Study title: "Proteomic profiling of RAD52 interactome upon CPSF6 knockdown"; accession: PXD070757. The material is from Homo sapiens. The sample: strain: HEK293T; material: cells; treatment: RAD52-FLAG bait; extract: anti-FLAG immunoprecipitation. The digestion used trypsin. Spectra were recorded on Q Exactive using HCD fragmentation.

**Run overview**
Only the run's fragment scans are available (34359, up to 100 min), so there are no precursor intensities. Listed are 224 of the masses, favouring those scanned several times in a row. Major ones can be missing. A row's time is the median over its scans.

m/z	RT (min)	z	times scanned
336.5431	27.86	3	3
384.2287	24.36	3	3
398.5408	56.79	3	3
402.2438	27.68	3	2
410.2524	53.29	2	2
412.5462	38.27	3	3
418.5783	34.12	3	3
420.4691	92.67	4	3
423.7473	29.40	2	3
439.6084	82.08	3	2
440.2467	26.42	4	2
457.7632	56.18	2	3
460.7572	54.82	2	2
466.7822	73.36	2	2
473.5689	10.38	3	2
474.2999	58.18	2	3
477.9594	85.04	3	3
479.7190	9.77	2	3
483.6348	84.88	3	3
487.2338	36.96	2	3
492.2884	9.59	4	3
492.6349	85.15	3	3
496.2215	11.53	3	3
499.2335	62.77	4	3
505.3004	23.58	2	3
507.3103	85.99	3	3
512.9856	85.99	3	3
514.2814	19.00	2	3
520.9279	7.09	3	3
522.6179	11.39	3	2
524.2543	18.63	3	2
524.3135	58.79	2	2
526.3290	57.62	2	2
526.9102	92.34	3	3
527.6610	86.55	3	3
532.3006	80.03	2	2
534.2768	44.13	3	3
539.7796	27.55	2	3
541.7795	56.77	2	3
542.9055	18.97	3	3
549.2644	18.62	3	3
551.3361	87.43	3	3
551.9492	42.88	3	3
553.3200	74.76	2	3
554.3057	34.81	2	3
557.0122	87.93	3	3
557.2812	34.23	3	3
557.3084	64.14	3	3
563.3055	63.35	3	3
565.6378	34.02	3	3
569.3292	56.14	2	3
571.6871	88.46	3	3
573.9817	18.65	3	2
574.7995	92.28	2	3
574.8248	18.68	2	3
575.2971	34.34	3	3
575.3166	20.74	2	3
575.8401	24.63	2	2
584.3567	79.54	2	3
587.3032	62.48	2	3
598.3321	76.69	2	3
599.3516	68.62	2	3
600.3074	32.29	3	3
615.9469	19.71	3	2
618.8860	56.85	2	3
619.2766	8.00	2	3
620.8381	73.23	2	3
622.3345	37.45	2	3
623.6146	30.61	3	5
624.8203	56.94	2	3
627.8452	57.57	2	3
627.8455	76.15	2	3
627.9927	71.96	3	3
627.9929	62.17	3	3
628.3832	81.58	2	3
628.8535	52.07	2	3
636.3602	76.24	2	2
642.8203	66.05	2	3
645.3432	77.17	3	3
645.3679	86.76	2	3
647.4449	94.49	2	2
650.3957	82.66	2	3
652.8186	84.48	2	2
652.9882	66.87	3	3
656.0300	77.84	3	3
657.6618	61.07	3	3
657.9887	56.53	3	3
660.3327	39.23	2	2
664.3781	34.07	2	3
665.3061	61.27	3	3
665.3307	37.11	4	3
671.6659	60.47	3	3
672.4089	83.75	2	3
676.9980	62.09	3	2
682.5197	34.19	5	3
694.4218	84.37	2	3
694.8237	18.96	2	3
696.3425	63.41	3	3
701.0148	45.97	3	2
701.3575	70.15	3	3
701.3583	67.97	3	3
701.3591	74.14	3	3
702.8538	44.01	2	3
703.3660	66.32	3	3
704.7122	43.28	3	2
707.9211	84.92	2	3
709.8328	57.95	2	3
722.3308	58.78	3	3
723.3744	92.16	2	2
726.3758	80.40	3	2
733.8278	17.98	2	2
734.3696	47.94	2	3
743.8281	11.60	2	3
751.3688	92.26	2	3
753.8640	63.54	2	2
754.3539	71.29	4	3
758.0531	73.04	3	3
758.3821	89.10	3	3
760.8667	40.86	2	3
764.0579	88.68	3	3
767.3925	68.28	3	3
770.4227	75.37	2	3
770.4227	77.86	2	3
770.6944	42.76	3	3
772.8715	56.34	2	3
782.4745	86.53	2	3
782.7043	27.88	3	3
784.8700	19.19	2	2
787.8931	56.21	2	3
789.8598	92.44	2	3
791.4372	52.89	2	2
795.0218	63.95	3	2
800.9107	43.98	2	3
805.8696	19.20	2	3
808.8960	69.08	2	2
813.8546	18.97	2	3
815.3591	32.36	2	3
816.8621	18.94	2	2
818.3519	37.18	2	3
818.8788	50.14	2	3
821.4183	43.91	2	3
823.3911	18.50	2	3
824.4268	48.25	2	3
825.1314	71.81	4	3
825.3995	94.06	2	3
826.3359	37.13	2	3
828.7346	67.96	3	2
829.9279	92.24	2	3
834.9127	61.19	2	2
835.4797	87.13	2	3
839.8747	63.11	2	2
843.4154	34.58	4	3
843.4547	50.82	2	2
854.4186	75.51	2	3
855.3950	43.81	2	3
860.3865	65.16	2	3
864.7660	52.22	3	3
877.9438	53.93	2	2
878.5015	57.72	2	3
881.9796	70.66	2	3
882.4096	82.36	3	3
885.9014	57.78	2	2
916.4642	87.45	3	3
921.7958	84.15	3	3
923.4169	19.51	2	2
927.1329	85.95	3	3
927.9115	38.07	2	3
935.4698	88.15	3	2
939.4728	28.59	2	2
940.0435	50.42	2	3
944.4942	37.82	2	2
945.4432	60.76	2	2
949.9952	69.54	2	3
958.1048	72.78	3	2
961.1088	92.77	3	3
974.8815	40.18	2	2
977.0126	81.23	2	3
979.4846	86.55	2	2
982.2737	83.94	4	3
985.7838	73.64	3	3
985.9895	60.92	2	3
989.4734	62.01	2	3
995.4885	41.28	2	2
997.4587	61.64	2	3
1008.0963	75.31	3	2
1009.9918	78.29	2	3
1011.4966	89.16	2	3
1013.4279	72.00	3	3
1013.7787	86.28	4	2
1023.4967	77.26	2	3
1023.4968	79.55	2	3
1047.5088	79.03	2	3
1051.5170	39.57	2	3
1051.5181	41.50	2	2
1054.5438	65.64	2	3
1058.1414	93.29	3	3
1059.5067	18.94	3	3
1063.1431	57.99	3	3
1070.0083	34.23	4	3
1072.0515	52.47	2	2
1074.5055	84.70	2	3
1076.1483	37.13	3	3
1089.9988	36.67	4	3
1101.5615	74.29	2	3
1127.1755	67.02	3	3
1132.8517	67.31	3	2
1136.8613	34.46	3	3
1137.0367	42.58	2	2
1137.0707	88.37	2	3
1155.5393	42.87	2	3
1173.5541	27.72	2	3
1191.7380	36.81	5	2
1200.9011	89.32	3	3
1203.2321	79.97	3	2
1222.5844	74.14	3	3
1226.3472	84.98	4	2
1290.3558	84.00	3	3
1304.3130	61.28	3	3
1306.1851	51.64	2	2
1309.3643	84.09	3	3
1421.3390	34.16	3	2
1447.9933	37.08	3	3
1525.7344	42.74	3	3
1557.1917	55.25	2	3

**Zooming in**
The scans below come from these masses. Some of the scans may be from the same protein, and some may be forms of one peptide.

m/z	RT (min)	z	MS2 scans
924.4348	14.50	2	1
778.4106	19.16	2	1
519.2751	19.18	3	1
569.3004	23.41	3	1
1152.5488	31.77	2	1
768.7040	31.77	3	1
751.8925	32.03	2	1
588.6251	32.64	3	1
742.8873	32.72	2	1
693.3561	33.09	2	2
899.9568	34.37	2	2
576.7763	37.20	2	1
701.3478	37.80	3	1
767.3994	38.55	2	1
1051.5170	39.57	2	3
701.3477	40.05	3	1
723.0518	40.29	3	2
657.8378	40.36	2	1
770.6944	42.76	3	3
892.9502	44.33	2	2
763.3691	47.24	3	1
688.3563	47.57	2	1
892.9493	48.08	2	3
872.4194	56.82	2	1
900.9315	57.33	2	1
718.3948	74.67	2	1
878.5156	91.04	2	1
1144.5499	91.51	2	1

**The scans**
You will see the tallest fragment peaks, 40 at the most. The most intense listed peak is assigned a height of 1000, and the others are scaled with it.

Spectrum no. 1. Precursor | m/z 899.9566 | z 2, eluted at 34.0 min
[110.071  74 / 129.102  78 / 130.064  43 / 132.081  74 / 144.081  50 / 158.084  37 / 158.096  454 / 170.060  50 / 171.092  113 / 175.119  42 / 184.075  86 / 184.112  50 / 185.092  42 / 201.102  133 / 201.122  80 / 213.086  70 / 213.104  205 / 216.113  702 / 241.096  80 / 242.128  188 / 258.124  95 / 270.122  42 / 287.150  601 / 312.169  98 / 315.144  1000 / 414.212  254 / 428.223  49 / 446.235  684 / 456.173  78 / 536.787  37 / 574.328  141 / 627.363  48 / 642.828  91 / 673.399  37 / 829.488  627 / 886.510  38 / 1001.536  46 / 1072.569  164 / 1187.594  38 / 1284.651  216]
Candidates:
1. [+57.0215]-WAVTPDAGDGVVKPSSR [favoured, 70%]
Assignments:
  175.119 y(1) +R
  446.235 y(4) +PSS
  574.328 y(5) +K
  673.399 y(6) +V
  829.488 y(8) +GV
  1001.536 y(10) +GD
  1072.569 y(11) +A
  536.787 y(11)++
  1187.594 y(12) +D
  1284.651 y(13) +P
  642.828 y(13)++
  315.144 b(2) +[+57.0215]-WA
  414.212 b(3) +V
  428.223 y(4)-H2O
  216.113 a(1)
  287.150 a(2)
  185.092 int. PS
  201.122 int. VT
  213.086 int. PD
  456.173 int. PDAGD

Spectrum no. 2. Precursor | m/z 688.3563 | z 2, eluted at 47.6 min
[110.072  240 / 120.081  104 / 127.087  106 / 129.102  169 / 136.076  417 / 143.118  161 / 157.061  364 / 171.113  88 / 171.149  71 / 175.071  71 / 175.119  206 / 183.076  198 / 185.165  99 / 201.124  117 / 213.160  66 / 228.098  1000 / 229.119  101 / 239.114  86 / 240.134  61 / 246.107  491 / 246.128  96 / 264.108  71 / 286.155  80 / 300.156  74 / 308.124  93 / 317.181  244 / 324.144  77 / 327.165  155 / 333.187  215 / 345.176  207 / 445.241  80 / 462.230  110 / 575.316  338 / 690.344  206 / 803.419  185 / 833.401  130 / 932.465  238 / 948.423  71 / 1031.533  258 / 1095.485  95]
Candidates:
1. SSAVVELDLEGTR [secure, 99%]
Assignments:
  175.119 y(1) +R
  333.187 y(3) +GT
  462.230 y(4) +E
  575.316 y(5) +L
  690.344 y(6) +D
  803.419 y(7) +L
  932.465 y(8) +E
  1031.533 y(9) +V
  175.071 b(2) +SS
  246.107 b(3) +A
  345.176 b(4) +V
  157.061 b(2)-H2O
  228.098 b(3)-H2O
  327.165 b(4)-H2O
  317.181 a(4)
  143.118 int. AV-CO
  171.113 int. AV
  201.124 int. VE-CO
  229.119 int. VE
  300.156 int. LEG

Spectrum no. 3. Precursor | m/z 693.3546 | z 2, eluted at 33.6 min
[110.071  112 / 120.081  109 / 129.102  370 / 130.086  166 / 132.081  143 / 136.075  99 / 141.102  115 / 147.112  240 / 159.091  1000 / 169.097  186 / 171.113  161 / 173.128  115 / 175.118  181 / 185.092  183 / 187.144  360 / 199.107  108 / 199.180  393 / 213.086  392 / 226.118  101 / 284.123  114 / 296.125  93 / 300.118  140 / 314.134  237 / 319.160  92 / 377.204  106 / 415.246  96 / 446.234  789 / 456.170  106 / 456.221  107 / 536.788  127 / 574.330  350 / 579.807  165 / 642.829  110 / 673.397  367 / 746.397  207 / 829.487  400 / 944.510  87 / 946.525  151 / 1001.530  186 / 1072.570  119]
Candidates:
1. TPDAGDGVVKPSSR [secure, 99%]
Assignments:
  175.118 y(1) +R
  446.234 y(4) +PSS
  574.330 y(5) +K
  673.397 y(6) +V
  829.487 y(8) +GV
  415.246 y(8)++
  944.510 y(9) +D
  1001.530 y(10) +G
  1072.570 y(11) +A
  536.788 y(11)++
  642.829 y(13)++ +PD
  199.107 b(2) +TP
  314.134 b(3) +D
  296.125 b(3)-H2O
  171.113 a(2)
  284.123 int. PDA
  456.170 int. PDAGD

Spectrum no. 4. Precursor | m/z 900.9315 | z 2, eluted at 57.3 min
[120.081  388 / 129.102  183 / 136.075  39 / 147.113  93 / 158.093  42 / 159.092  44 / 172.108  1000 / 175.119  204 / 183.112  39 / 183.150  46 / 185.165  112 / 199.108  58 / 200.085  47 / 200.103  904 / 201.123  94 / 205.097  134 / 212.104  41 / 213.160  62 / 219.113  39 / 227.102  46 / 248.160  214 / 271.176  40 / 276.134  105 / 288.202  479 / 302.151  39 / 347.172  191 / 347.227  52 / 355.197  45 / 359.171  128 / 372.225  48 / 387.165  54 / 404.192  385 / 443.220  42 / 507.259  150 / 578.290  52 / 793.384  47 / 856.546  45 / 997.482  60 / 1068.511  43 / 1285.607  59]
Candidates:
1. [+57.0215]-AAFGLSEAGFNTAC[+57.0215]VTK [favoured, 75%]
Assignments:
  147.113 y(1) +K
  248.160 y(2) +T
  347.227 y(3) +V
  507.259 y(4) +C[+57.0215]
  578.290 y(5) +A
  793.384 y(7) +NT
  997.482 y(9) +GF
  1068.511 y(10) +A
  200.103 b(2) +[+57.0215]-AA
  347.172 b(3) +F
  404.192 b(4) +G
  129.102 y(1)-H2O
  172.108 a(2)
  183.112 int. LS-H2O
  201.123 int. LS
  205.097 int. FG
  219.113 int. AF
  276.134 int. AFG
  120.081 immonium F

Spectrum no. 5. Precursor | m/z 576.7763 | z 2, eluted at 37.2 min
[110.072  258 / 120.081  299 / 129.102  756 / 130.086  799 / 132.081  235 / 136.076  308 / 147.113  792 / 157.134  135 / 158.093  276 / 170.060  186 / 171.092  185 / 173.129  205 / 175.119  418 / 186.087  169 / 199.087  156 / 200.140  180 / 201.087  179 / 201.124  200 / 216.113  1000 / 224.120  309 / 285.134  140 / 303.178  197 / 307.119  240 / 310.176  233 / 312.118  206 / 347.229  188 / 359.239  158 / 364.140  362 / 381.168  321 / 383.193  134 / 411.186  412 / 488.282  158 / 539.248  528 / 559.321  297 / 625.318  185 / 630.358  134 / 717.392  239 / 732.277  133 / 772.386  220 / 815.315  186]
Candidates:
1. [+57.0215]-WHFYDTVK [uncertain, 40%]
2. WH[+57.0215]FYDTVK [outside chance, 30%]
The fragments leave the site open.
Assignments (top candidate):
  147.113 y(1) +K
  347.229 y(3) +TV
  625.318 y(5) +YD
  772.386 y(6) +F
  381.168 b(2) +[+57.0215]-WH
  129.102 y(1)-H2O
  130.086 y(1)-NH3
  216.113 a(1)
  110.072 immonium H
  120.081 immonium F
  136.076 immonium Y

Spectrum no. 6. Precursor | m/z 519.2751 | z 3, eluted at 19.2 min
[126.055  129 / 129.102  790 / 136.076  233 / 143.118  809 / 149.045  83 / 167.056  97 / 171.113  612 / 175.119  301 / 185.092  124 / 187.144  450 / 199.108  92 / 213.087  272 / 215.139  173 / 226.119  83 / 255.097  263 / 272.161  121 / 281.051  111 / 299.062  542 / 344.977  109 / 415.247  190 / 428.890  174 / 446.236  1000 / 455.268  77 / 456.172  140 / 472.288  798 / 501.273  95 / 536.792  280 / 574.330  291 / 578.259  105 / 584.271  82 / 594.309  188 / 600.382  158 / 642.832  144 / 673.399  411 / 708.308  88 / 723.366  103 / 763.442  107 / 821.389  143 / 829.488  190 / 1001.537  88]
Against scan 3, this peptide measures about 170.11 Da heavier. Recurring here: that scan's y(4), y(5), y(6), y(8), y(8)++, y(10), y(11)++ and y(13)++.
Candidates:
1. AVTPDAGDGVVKPSSR [secure, 99%]
Assignments:
  175.119 y(1) +R
  446.236 y(4) +PSS
  574.330 y(5) +K
  673.399 y(6) +V
  829.488 y(8) +GV
  415.247 y(8)++
  1001.537 y(10) +GD
  501.273 y(10)++
  536.792 y(11)++ +A
  594.309 y(12)++ +D
  642.832 y(13)++ +P
  428.890 y(13)+++
  171.113 b(2) +AV
  272.161 b(3) +T
  143.118 a(2)
  185.092 int. PS
  199.108 int. TP
  213.087 int. PD
  456.172 int. PDAGD

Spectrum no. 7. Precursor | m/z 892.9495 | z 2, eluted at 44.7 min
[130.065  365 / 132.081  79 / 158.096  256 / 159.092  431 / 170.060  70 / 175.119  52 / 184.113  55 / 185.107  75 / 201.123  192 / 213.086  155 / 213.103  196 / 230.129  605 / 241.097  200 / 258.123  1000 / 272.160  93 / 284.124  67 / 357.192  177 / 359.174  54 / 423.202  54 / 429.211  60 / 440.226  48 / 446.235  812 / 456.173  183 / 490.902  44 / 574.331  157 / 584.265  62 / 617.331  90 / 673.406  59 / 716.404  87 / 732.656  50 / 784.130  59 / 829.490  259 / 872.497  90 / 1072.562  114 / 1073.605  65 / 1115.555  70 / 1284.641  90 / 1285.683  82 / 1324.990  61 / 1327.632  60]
Candidates: unassigned

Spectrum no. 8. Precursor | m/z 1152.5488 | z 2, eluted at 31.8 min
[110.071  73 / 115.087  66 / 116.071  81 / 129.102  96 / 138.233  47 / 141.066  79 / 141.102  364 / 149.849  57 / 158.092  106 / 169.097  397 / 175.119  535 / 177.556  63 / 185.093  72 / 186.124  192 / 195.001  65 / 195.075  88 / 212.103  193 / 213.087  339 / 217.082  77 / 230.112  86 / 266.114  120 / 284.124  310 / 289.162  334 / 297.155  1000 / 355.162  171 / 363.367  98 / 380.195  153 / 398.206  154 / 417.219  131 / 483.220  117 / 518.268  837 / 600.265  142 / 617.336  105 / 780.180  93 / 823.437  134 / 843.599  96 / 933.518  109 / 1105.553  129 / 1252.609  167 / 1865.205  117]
Candidates:
1. ADPAQTSDTLALNNQM[+15.9949]VTQNR [probable, 90%]
Assignments:
  175.119 y(1) +R
  289.162 y(2) +N
  417.219 y(3) +Q
  518.268 y(4) +T
  617.336 y(5) +V
  284.124 b(3) +ADP
  355.162 b(4) +A
  483.220 b(5) +Q
  158.092 y(1)-NH3
  266.114 b(3)-H2O
  297.155 int. PAQ
  398.206 int. PAQT
  600.265 int. PAQTSD

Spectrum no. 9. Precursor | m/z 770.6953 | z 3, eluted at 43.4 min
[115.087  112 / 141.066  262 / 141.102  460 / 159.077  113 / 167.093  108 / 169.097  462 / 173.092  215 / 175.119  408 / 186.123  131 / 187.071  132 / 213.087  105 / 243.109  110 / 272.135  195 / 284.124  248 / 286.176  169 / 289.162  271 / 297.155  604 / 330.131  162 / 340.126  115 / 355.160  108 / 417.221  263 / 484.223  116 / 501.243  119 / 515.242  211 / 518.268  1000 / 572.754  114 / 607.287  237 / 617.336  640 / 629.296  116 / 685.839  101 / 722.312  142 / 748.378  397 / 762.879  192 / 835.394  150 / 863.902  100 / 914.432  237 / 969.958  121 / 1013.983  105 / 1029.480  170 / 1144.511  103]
Against scan 8, the neutral mass is about 5.98 Da heavier. Shared peaks include that scan's b(3), b(4), y(1), y(2), y(3), y(4) and y(5).
Candidates:
1. ADPAQTSDTLALNNQMVTQNR with a sodium ion in place of a proton (+21.982 Da) (unlocalised) [probable, 90%]
Assignments:
  175.119 y(1) +R
  289.162 y(2) +N
  417.221 y(3) +Q
  518.268 y(4) +T
  617.336 y(5) +V
  748.378 y(6) +M
  914.432 y(16)++
  1013.983 y(18)++ +AQ
  187.071 b(2) +AD
  284.124 b(3) +P
  355.160 b(4) +A
  272.135 y(2)-NH3
  501.243 y(4)-NH3
  969.958 y(17)-NH3++
  159.077 a(2)
  141.102 int. PA-CO
  169.097 int. PA
  213.087 int. DP
  243.109 int. NQ
  286.176 int. TLA
  297.155 int. PAQ

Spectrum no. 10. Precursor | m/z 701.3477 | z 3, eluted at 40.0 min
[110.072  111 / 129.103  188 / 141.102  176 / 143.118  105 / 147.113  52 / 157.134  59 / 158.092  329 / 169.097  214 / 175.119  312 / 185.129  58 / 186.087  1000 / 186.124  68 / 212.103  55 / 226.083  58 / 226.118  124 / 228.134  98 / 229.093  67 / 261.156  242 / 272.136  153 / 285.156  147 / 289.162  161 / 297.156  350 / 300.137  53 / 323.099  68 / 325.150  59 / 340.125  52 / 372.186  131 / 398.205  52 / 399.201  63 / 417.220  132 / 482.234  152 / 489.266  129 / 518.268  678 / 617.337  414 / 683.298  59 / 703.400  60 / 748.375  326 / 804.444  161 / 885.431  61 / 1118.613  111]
Compared with scan 8, this peptide measures about 202.06 Da lighter. Shared peaks include scan 8's y(1), y(2), y(3), y(4) and y(5).
Candidates:
1. PAQTSDTLALNNQMVTQNR [secure, 99%]
Assignments:
  175.119 y(1) +R
  289.162 y(2) +N
  417.220 y(3) +Q
  518.268 y(4) +T
  617.337 y(5) +V
  748.375 y(6) +M
  169.097 b(2) +PA
  297.156 b(3) +Q
  398.205 b(4) +T
  885.431 b(9)
  158.092 y(1)-NH3
  272.136 y(2)-NH3
  683.298 b(7)-H2O
  141.102 a(2)
  157.134 int. LA-CO
  185.129 int. LA
  228.134 int. LN
  229.093 int. NN

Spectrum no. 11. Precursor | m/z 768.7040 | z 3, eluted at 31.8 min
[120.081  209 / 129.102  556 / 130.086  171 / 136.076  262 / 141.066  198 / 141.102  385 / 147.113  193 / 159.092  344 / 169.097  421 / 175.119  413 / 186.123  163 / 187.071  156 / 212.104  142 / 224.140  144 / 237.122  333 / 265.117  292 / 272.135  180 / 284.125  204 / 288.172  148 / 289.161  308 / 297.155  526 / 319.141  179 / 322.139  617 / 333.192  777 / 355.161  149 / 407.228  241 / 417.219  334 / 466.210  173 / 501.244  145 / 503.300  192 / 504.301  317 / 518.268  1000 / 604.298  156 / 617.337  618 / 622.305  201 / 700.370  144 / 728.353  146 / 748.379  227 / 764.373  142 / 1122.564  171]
The same neutral mass as scan 8, at another charge and at about the same time. The peaks in common include scan 8's b(3), b(4), y(1), y(2), y(3), y(4) and y(5).
Candidates:
1. ADPAQTSDTLALNNQM[+15.9949]VTQNR [probable, 90%]
Assignments:
  175.119 y(1) +R
  289.161 y(2) +N
  417.219 y(3) +Q
  518.268 y(4) +T
  617.337 y(5) +V
  764.373 y(6) +M[+15.9949]
  187.071 b(2) +AD
  284.125 b(3) +P
  355.161 b(4) +A
  272.135 y(2)-NH3
  501.244 y(4)-NH3
  700.370 y(6)-CH4SO
  297.155 int. PAQ

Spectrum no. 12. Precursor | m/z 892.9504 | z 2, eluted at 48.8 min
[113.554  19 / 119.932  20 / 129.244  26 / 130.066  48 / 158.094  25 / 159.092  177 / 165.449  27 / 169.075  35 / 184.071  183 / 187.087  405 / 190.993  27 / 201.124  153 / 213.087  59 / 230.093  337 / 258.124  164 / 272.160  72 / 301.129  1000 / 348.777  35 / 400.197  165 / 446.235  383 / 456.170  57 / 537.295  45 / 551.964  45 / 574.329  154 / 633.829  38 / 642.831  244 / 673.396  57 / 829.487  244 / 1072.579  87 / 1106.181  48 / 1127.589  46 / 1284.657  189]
Compared with scan 6, the neutral mass is about 229.08 Da heavier. The peaks in common include that scan's y(4), y(5), y(6), y(8) and y(13)++. Shifted by that mass: scan 6's b(2) to 400.197 (b(3) here).
Candidates:
1. [+43.0058]-WAVTPDAGDGVVKPSSR [probable, 85%]
Assignments:
  446.235 y(4)
  574.329 y(5) +K
  673.396 y(6) +V
  829.487 y(8) +GV
  1072.579 y(11) +AGD
  1284.657 y(13) +PD
  642.831 y(13)++
  230.093 b(1) +[+43.0058]-W
  301.129 b(2) +A
  400.197 b(3) +V
  158.094 y(1)-NH3
  633.829 y(13)-H2O++
  201.124 int. VT
  213.087 int. PD
  272.160 int. AVT
  456.170 int. PDAGD
  159.092 immonium W

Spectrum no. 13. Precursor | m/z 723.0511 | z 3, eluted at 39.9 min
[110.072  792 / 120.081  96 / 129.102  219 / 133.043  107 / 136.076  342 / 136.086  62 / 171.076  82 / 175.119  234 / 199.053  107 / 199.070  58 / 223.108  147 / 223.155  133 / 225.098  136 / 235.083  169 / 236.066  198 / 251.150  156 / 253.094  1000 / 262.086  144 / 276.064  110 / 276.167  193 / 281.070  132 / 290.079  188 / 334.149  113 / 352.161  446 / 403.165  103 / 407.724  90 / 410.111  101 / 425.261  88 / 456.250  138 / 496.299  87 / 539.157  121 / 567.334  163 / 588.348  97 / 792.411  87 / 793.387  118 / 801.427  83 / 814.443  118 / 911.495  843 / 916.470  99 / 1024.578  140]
Candidates:
1. DHVYLQLHHLPPEQLATR [probable, 90%]
Assignments:
  175.119 y(1) +R
  276.167 y(2) +T
  588.348 y(5) +QLA
  814.443 y(7) +PE
  407.724 y(7)++
  911.495 y(8) +P
  456.250 y(8)++
  1024.578 y(9) +L
  253.094 b(2) +DH
  352.161 b(3) +V
  235.083 b(2)-H2O
  334.149 b(3)-H2O
  225.098 a(2)
  223.155 int. LH-CO
  251.150 int. LH
  110.072 immonium H
  136.076 immonium Y

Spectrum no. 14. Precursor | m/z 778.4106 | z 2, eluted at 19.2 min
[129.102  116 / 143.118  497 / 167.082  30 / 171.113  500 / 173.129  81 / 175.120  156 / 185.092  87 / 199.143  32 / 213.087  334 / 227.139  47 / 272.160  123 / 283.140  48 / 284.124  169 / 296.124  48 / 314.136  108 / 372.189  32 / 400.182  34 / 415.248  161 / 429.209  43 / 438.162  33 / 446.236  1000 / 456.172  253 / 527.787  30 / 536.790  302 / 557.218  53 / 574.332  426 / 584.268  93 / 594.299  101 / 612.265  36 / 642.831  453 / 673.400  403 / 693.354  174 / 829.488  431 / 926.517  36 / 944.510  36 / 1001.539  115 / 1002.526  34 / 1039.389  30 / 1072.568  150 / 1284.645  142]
Same neutral mass as scan 6, in a different charge state and at about the same time. Shared peaks include scan 6's y(5), y(6), y(8), y(8)++, y(10), y(11)++, y(12)++ and y(13)++.
Candidates:
1. AVTPDAGDGVVKPSSR [secure, 99%]
Assignments:
  175.120 y(1) +R
  446.236 y(4) +PSS
  574.332 y(5) +K
  673.400 y(6) +V
  829.488 y(8) +GV
  415.248 y(8)++
  944.510 y(9) +D
  1001.539 y(10) +G
  1072.568 y(11) +A
  536.790 y(11)++
  594.299 y(12)++ +D
  1284.645 y(13) +P
  642.831 y(13)++
  693.354 y(14)++ +T
  171.113 b(2) +AV
  272.160 b(3) +T
  429.209 y(4)-NH3
  527.787 y(11)-H2O++
  143.118 a(2)
  167.082 int. PS-H2O
  185.092 int. PS
  199.143 int. VV
  213.087 int. PD
  284.124 int. PDA
  296.124 int. TPD-H2O
  314.136 int. TPD
  456.172 int. PDAGD

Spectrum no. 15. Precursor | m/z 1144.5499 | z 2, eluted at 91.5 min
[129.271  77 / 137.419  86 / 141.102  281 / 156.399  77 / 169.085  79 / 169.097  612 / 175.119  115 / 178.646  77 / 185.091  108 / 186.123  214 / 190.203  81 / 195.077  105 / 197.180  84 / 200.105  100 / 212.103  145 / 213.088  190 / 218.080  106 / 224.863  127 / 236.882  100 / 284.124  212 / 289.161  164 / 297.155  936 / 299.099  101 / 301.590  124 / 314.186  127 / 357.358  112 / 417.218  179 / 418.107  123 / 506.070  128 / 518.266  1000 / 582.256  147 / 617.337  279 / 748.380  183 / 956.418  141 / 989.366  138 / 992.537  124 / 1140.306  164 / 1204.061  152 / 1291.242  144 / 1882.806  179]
Relative to scan 8, the neutral mass is about 16.00 Da lighter. Recurring here: that scan's b(3), y(1), y(2), y(3), y(4) and y(5).
Candidates:
1. ADPAQTSDTLALNNQMVTQNR [probable, 90%]
Assignments:
  175.119 y(1) +R
  289.161 y(2) +N
  417.218 y(3) +Q
  518.266 y(4) +T
  617.337 y(5) +V
  748.380 y(6) +M
  284.124 b(3) +ADP
  297.155 int. PAQ

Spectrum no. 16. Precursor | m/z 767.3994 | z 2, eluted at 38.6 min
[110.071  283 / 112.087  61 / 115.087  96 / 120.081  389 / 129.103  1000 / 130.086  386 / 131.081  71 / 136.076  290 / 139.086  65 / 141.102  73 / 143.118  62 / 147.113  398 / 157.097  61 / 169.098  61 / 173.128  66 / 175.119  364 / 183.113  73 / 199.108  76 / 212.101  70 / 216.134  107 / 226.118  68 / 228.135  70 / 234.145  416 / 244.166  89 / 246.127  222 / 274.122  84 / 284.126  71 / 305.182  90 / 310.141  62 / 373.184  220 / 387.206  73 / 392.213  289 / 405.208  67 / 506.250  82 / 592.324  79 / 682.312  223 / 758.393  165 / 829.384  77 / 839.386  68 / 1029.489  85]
Candidates:
1. ESRPPDFISISASK [secure, 99%]
Assignments:
  147.113 y(1) +K
  234.145 y(2) +S
  305.182 y(3) +A
  392.213 y(4) +S
  592.324 y(6) +SI
  373.184 b(3) +ESR
  682.312 b(6) +PPD
  829.384 b(7) +F
  1029.489 b(9) +IS
  129.103 y(1)-H2O
  130.086 y(1)-NH3
  216.134 y(2)-H2O
  506.250 b(9)-H2O++
  758.393 precursor-H2O++
  310.141 int. PPD
  112.087 immonium R-NH3
  120.081 immonium F

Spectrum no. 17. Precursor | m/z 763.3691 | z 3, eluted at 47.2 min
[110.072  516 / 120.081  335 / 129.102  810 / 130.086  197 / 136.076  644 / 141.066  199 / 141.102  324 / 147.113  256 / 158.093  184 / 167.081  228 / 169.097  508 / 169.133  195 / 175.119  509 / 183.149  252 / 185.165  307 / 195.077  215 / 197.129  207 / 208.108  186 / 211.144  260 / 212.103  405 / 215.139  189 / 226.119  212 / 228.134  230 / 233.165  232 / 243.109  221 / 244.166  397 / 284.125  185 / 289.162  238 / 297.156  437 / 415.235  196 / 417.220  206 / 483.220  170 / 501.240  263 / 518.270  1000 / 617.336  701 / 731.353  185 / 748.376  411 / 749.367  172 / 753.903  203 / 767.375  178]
Same neutral mass as scan 15, in a different charge state, but 44 min earlier. The peaks in common include scan 15's b(3), y(1), y(2), y(3), y(4), y(5) and y(6).
Candidates:
1. ADPAQTSDTLALNNQMVTQNR [probable, 90%]
Assignments:
  175.119 y(1) +R
  289.162 y(2) +N
  417.220 y(3) +Q
  518.270 y(4) +T
  617.336 y(5) +V
  748.376 y(6) +M
  284.125 b(3) +ADP
  483.220 b(5) +AQ
  158.093 y(1)-NH3
  501.240 y(4)-NH3
  731.353 y(6)-NH3
  297.156 int. PAQ

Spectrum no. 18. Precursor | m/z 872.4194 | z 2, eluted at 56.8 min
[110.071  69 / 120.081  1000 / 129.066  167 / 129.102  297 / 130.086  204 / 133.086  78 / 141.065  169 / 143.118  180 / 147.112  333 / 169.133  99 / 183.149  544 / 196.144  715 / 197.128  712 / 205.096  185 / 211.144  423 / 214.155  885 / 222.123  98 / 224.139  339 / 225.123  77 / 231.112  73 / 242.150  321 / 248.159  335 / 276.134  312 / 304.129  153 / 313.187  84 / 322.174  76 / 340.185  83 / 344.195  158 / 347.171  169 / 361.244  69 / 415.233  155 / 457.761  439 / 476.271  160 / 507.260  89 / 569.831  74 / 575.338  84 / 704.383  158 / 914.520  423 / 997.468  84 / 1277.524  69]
Candidates:
1. AAFGLSEAGFNTAC[+57.0215]VTK [probable, 90%]
Assignments:
  147.112 y(1) +K
  248.159 y(2) +T
  507.260 y(4) +C[+57.0215]V
  997.468 y(9)
  347.171 b(4)
  129.102 y(1)-H2O
  130.086 y(1)-NH3
  276.134 int. AFG
  120.081 immonium F

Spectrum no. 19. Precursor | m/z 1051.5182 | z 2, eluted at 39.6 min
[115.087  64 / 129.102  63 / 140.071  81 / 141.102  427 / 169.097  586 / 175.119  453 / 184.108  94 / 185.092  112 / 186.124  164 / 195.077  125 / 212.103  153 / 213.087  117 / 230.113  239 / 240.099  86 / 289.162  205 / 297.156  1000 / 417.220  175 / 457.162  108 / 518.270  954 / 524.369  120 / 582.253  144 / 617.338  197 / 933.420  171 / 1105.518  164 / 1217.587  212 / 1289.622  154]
The same neutral mass as scan 10, at another charge and at about the same time. Shared peaks include that scan's b(2), b(3), y(1), y(2), y(3), y(4) and y(5).
Candidates:
1. PAQTSDTLALNNQMVTQNR [probable, 90%]
Assignments:
  175.119 y(1) +R
  289.162 y(2) +N
  417.220 y(3) +Q
  518.270 y(4) +T
  617.338 y(5) +V
  169.097 b(2) +PA
  297.156 b(3) +Q
  582.253 b(6)-H2O
  141.102 a(2)
  212.103 int. QT-H2O
  230.113 int. QT

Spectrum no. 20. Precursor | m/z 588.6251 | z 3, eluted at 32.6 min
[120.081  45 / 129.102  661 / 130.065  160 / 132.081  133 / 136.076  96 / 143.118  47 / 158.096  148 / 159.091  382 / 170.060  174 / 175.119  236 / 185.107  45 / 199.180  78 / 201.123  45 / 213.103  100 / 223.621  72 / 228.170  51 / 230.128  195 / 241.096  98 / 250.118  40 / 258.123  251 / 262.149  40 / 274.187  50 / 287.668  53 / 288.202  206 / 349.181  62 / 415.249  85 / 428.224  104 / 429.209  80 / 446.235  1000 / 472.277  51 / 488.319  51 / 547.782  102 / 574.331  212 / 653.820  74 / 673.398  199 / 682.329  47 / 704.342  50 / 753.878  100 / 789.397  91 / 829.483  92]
Against scan 12, this peptide measures about 21.03 Da lighter. Shared peaks include that scan's y(4), y(5), y(6) and y(8).
Candidates:
1. WAVTPDAGDGVVKPSSR with a sodium ion in place of a proton (+21.982 Da) (unlocalised) [probable, 90%]
Assignments:
  175.119 y(1) +R
  262.149 y(2) +S
  349.181 y(3) +S
  446.235 y(4) +P
  223.621 y(4)++
  574.331 y(5) +K
  287.668 y(5)++
  673.398 y(6) +V
  829.483 y(8) +GV
  415.249 y(8)++
  547.782 y(11)++ +AGD[+21.9819]
  653.820 y(13)++ +PD
  704.342 y(14)++ +T
  753.878 y(15)++ +V
  789.397 y(16)++ +A
  258.123 b(2) +WA
  428.224 y(4)-H2O
  429.209 y(4)-NH3
  230.128 a(2)
  201.123 int. VT
  228.170 int. VK
  159.091 immonium W

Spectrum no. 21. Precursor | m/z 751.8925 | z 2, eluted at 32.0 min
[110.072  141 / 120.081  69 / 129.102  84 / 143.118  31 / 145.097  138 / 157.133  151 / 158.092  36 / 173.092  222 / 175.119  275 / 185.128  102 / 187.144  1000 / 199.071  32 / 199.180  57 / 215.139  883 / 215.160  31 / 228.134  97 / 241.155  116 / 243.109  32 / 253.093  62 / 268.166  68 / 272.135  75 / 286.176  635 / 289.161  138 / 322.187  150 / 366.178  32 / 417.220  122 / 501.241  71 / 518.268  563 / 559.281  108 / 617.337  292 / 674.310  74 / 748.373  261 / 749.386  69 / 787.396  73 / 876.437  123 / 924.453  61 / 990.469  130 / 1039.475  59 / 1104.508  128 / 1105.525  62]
Compared with scan 10, the neutral mass is about 599.25 Da lighter. The peaks in common include that scan's y(1), y(2), y(3), y(4), y(5) and y(6). Moved by the same mass: that scan's b(9) to 286.176 (b(3) here).
Candidates:
1. TLALNNQMVTQNR [secure, 99%]
Assignments:
  175.119 y(1) +R
  289.161 y(2) +N
  417.220 y(3) +Q
  518.268 y(4) +T
  617.337 y(5) +V
  748.373 y(6) +M
  876.437 y(7) +Q
  990.469 y(8) +N
  215.139 b(2) +TL
  286.176 b(3) +A
  158.092 y(1)-NH3
  272.135 y(2)-NH3
  501.241 y(4)-NH3
  366.178 y(6)-NH3++
  268.166 b(3)-H2O
  187.144 a(2)
  157.133 int. LA-CO
  185.128 int. LA
  228.134 int. LN
  243.109 int. NQ

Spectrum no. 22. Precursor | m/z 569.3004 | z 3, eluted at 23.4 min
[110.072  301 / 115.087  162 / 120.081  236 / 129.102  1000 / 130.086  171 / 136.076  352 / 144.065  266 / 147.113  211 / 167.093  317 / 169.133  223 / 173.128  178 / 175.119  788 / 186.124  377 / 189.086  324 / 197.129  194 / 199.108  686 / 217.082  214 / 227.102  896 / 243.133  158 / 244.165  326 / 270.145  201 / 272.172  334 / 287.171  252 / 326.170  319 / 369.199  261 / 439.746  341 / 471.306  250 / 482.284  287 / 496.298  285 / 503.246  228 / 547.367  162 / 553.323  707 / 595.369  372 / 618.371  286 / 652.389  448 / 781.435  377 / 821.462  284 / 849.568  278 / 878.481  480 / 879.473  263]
Candidates:
1. DTGKTPVEPEVAIH[+57.0215]R [favoured, 75%]
Assignments:
  175.119 y(1) +R
  369.199 y(2) +H[+57.0215]
  482.284 y(3) +I
  553.323 y(4) +A
  652.389 y(5) +V
  781.435 y(6) +E
  878.481 y(7) +P
  439.746 y(7)++
  217.082 b(2) +DT
  503.246 b(5) +GKT
  189.086 a(2)
  287.171 int. TGK
  326.170 int. PVE
  110.072 immonium H

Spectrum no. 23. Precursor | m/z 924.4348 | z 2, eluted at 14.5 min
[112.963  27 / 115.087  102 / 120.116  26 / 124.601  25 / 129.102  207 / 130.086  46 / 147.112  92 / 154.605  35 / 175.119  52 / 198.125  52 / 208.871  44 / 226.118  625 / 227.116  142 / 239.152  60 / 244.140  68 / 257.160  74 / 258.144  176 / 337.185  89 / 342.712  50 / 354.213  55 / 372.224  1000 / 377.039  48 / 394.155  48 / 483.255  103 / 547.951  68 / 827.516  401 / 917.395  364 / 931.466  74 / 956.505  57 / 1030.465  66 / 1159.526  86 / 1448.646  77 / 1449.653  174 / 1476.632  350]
Candidates:
1. SRPTSEGSDIESTEPQK [probable, 90%]
Assignments:
  147.112 y(1) +K
  372.224 y(3) +PQ
  931.466 y(8)
  244.140 b(2) +SR
  917.395 b(9)
  1030.465 b(10) +I
  1159.526 b(11) +E
  1476.632 b(14) +STE
  129.102 y(1)-H2O
  130.086 y(1)-NH3
  257.160 y(2)-H2O
  258.144 y(2)-NH3
  354.213 y(3)-H2O
  483.255 y(4)-H2O
  227.116 b(2)-NH3
  1448.646 a(14)
  198.125 int. PQ-CO
  226.118 int. PQ

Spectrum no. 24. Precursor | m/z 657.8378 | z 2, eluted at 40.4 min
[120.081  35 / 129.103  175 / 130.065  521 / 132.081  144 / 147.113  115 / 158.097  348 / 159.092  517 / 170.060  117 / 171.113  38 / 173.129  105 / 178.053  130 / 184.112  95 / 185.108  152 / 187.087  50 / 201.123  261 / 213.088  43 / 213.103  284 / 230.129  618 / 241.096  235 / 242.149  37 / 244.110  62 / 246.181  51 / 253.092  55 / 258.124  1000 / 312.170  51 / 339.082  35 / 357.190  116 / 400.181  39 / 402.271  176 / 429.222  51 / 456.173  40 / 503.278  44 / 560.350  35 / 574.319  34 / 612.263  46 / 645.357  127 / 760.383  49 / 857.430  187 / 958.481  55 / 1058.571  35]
Candidates:
1. WAVTPDAGDGVVK [secure, 99%]
Assignments:
  147.113 y(1) +K
  246.181 y(2) +V
  402.271 y(4) +GV
  574.319 y(6) +GD
  645.357 y(7) +A
  760.383 y(8) +D
  857.430 y(9) +P
  429.222 y(9)++
  958.481 y(10) +T
  258.124 b(2) +WA
  357.190 b(3) +V
  129.103 y(1)-H2O
  230.129 a(2)
  171.113 int. AV
  173.129 int. VT-CO
  201.123 int. VT
  213.088 int. PD
  456.173 int. PDAGD
  159.092 immonium W

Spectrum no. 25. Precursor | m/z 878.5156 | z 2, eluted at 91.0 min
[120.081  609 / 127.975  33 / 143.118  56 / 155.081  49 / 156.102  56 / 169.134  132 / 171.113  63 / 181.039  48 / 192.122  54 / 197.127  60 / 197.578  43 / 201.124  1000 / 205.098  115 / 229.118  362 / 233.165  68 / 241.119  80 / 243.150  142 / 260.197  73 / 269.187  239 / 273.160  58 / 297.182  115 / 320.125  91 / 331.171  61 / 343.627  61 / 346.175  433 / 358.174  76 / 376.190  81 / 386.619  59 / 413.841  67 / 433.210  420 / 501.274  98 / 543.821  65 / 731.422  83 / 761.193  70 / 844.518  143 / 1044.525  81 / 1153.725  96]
Candidates:
1. DIFGLGPVLLLDATALK [probable, 90%]
Assignments:
  260.197 y(2) +LK
  731.422 y(7)
  844.518 y(8) +L
  1153.725 y(11) +PVL
  229.118 b(2) +DI
  376.190 b(3) +F
  433.210 b(4) +G
  358.174 b(3)-H2O
  201.124 a(2)
  143.118 int. GL-CO
  155.081 int. GP
  169.134 int. PV-CO
  171.113 int. GL
  197.127 int. PV
  205.098 int. FG
  120.081 immonium F

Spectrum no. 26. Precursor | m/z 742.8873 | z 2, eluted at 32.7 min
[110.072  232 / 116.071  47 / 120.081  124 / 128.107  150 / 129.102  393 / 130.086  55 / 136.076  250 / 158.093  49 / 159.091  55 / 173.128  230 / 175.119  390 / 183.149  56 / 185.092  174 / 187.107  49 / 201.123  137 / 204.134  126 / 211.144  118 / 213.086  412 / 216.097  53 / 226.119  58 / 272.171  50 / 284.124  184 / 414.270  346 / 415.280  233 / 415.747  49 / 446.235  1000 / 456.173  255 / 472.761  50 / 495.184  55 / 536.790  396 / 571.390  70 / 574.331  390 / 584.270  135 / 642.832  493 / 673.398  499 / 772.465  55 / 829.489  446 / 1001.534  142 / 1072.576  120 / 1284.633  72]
Against scan 6, this peptide measures about 71.04 Da lighter. Recurring here: scan 6's y(1), y(4), y(5), y(6), y(8), y(10), y(11)++ and y(13)++. Moved by the same mass: that scan's b(3) to 201.123 (b(2) here).
Candidates:
1. VTPDAGDGVVKPSSR [secure, 99%]
Assignments:
  175.119 y(1) +R
  446.235 y(4) +PSS
  574.331 y(5) +K
  673.398 y(6) +V
  772.465 y(7) +V
  829.489 y(8) +G
  472.761 y(9)++ +D
  1001.534 y(10) +G
  1072.576 y(11) +A
  536.790 y(11)++
  642.832 y(13)++ +PD
  201.123 b(2) +VT
  158.093 y(1)-NH3
  173.128 a(2)
  185.092 int. PS
  213.086 int. PD
  284.124 int. PDA
  456.173 int. PDAGD

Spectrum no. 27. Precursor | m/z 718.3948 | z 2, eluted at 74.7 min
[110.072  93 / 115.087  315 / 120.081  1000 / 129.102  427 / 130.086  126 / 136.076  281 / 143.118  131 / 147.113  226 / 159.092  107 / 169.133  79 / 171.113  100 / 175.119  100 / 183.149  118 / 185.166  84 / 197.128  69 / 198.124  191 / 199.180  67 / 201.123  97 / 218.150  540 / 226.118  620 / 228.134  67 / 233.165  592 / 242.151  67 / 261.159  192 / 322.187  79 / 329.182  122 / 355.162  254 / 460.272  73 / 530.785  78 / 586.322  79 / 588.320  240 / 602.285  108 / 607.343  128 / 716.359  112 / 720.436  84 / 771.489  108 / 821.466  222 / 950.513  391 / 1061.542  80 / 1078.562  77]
Candidates:
1. LFPQETLFLEAK [secure, 99%]
Assignments:
  147.113 y(1) +K
  218.150 y(2) +A
  460.272 y(4) +LE
  607.343 y(5) +F
  720.436 y(6) +L
  821.466 y(7) +T
  950.513 y(8) +E
  1078.562 y(9) +Q
  588.320 y(10)++ +P
  261.159 b(2) +LF
  716.359 b(6)
  129.102 y(1)-H2O
  130.086 y(1)-NH3
  201.123 y(2)-NH3
  329.182 y(3)-H2O
  1061.542 y(9)-NH3
  530.785 y(9)-H2O++
  233.165 a(2)
  198.124 int. PQ-CO
  226.118 int. PQ
  355.162 int. PQE
  120.081 immonium F

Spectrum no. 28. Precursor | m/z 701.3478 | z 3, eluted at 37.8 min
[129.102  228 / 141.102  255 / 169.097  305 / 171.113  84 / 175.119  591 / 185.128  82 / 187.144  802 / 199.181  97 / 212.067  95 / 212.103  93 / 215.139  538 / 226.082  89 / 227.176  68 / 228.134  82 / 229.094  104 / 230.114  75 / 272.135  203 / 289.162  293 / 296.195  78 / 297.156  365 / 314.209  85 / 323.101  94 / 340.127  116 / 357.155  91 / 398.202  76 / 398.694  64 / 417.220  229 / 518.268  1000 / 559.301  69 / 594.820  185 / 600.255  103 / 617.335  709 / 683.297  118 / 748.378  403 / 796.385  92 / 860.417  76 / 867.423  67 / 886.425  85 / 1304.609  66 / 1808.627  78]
Same neutral mass as scan 19, at another charge, but 2 min earlier. Recurring here: that scan's b(2), b(3), y(1), y(2), y(3), y(4) and y(5).
Candidates:
1. PAQTSDTLALNNQMVTQNR [secure, 99%]
Assignments:
  175.119 y(1) +R
  289.162 y(2) +N
  417.220 y(3) +Q
  518.268 y(4) +T
  617.335 y(5) +V
  748.378 y(6) +M
  169.097 b(2) +PA
  297.156 b(3) +Q
  398.202 b(4) +T
  272.135 y(2)-NH3
  683.297 b(7)-H2O
  796.385 b(8)-H2O
  867.423 b(9)-H2O
  141.102 a(2)
  185.128 int. LA
  187.144 int. TL-CO
  212.103 int. QT-H2O
  215.139 int. TL
  228.134 int. LN
  229.094 int. NN
  230.114 int. QT
  357.155 int. NNQ

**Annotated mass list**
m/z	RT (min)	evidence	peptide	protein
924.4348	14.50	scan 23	SRPTSEGSDIESTEPQK	LARP7
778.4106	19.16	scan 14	AVTPDAGDGVVKPSSR	RAD52
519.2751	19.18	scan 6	AVTPDAGDGVVKPSSR	RAD52
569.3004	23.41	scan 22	DTGKTPVEPEVAIH[+57.0215]R (uncertain)	RPS20, if the peptide is right
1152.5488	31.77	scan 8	ADPAQTSDTLALNNQM[+15.9949]VTQNR	RAD52
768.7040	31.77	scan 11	ADPAQTSDTLALNNQM[+15.9949]VTQNR	RAD52
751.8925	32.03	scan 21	TLALNNQMVTQNR	RAD52
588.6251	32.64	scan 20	WAVTPDAGDGVVKPSSR plus a sodium ion in place of a proton (+21.982 Da), site not determined	RAD52
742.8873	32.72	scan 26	VTPDAGDGVVKPSSR	RAD52
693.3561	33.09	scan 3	TPDAGDGVVKPSSR	RAD52
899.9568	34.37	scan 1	[+57.0215]-WAVTPDAGDGVVKPSSR (uncertain)	RAD52, if the peptide is right
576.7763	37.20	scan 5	[+57.0215]-WHFYDTVK (only a guess)	SDHA, if the peptide is right
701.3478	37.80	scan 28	PAQTSDTLALNNQMVTQNR	RAD52
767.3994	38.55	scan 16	ESRPPDFISISASK	BBX
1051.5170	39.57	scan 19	PAQTSDTLALNNQMVTQNR	RAD52
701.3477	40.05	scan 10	PAQTSDTLALNNQMVTQNR	RAD52
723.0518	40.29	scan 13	DHVYLQLHHLPPEQLATR	SDHA
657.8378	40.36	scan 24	WAVTPDAGDGVVK	RAD52
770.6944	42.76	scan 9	ADPAQTSDTLALNNQMVTQNR and a sodium ion in place of a proton (+21.982 Da), position not fixed by the fragments	RAD52
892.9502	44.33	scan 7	unlabelled	-
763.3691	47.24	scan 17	ADPAQTSDTLALNNQMVTQNR	RAD52
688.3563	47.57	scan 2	SSAVVELDLEGTR	LARP7
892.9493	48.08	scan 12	[+43.0058]-WAVTPDAGDGVVKPSSR	RAD52
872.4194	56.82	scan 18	AAFGLSEAGFNTAC[+57.0215]VTK	SDHA
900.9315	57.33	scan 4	[+57.0215]-AAFGLSEAGFNTAC[+57.0215]VTK (uncertain)	SDHA, if the peptide is right
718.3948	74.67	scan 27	LFPQETLFLEAK	FAF1
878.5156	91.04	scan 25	DIFGLGPVLLLDATALK	IFRD2
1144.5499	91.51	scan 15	ADPAQTSDTLALNNQMVTQNR	RAD52

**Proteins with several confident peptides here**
- Scans 2 and 23: 2 peptides of La-related protein 7 (LARP7, Q4G0J3). These scans cover residues 96-108 and 254-270 of its 582 residues.
- Scans 3, 6, 8, 9, 10, 11, 12, 14, 15, 17, 19, 20, 21, 24, 26 and 28: 8 peptides of DNA repair protein RAD52 homolog (RAD52, P43351). These scans cover residues 332-369 of its 418 residues. Scan 1 may belong here too.
- Scans 13 and 18: 2 peptides of Succinate dehydrogenase [ubiquinone] flavoprotein subunit, mitochondrial (SDHA, P31040). These scans cover residues 76-92 and 362-379 of its 664 residues. Scans 4 and 5 may belong here too.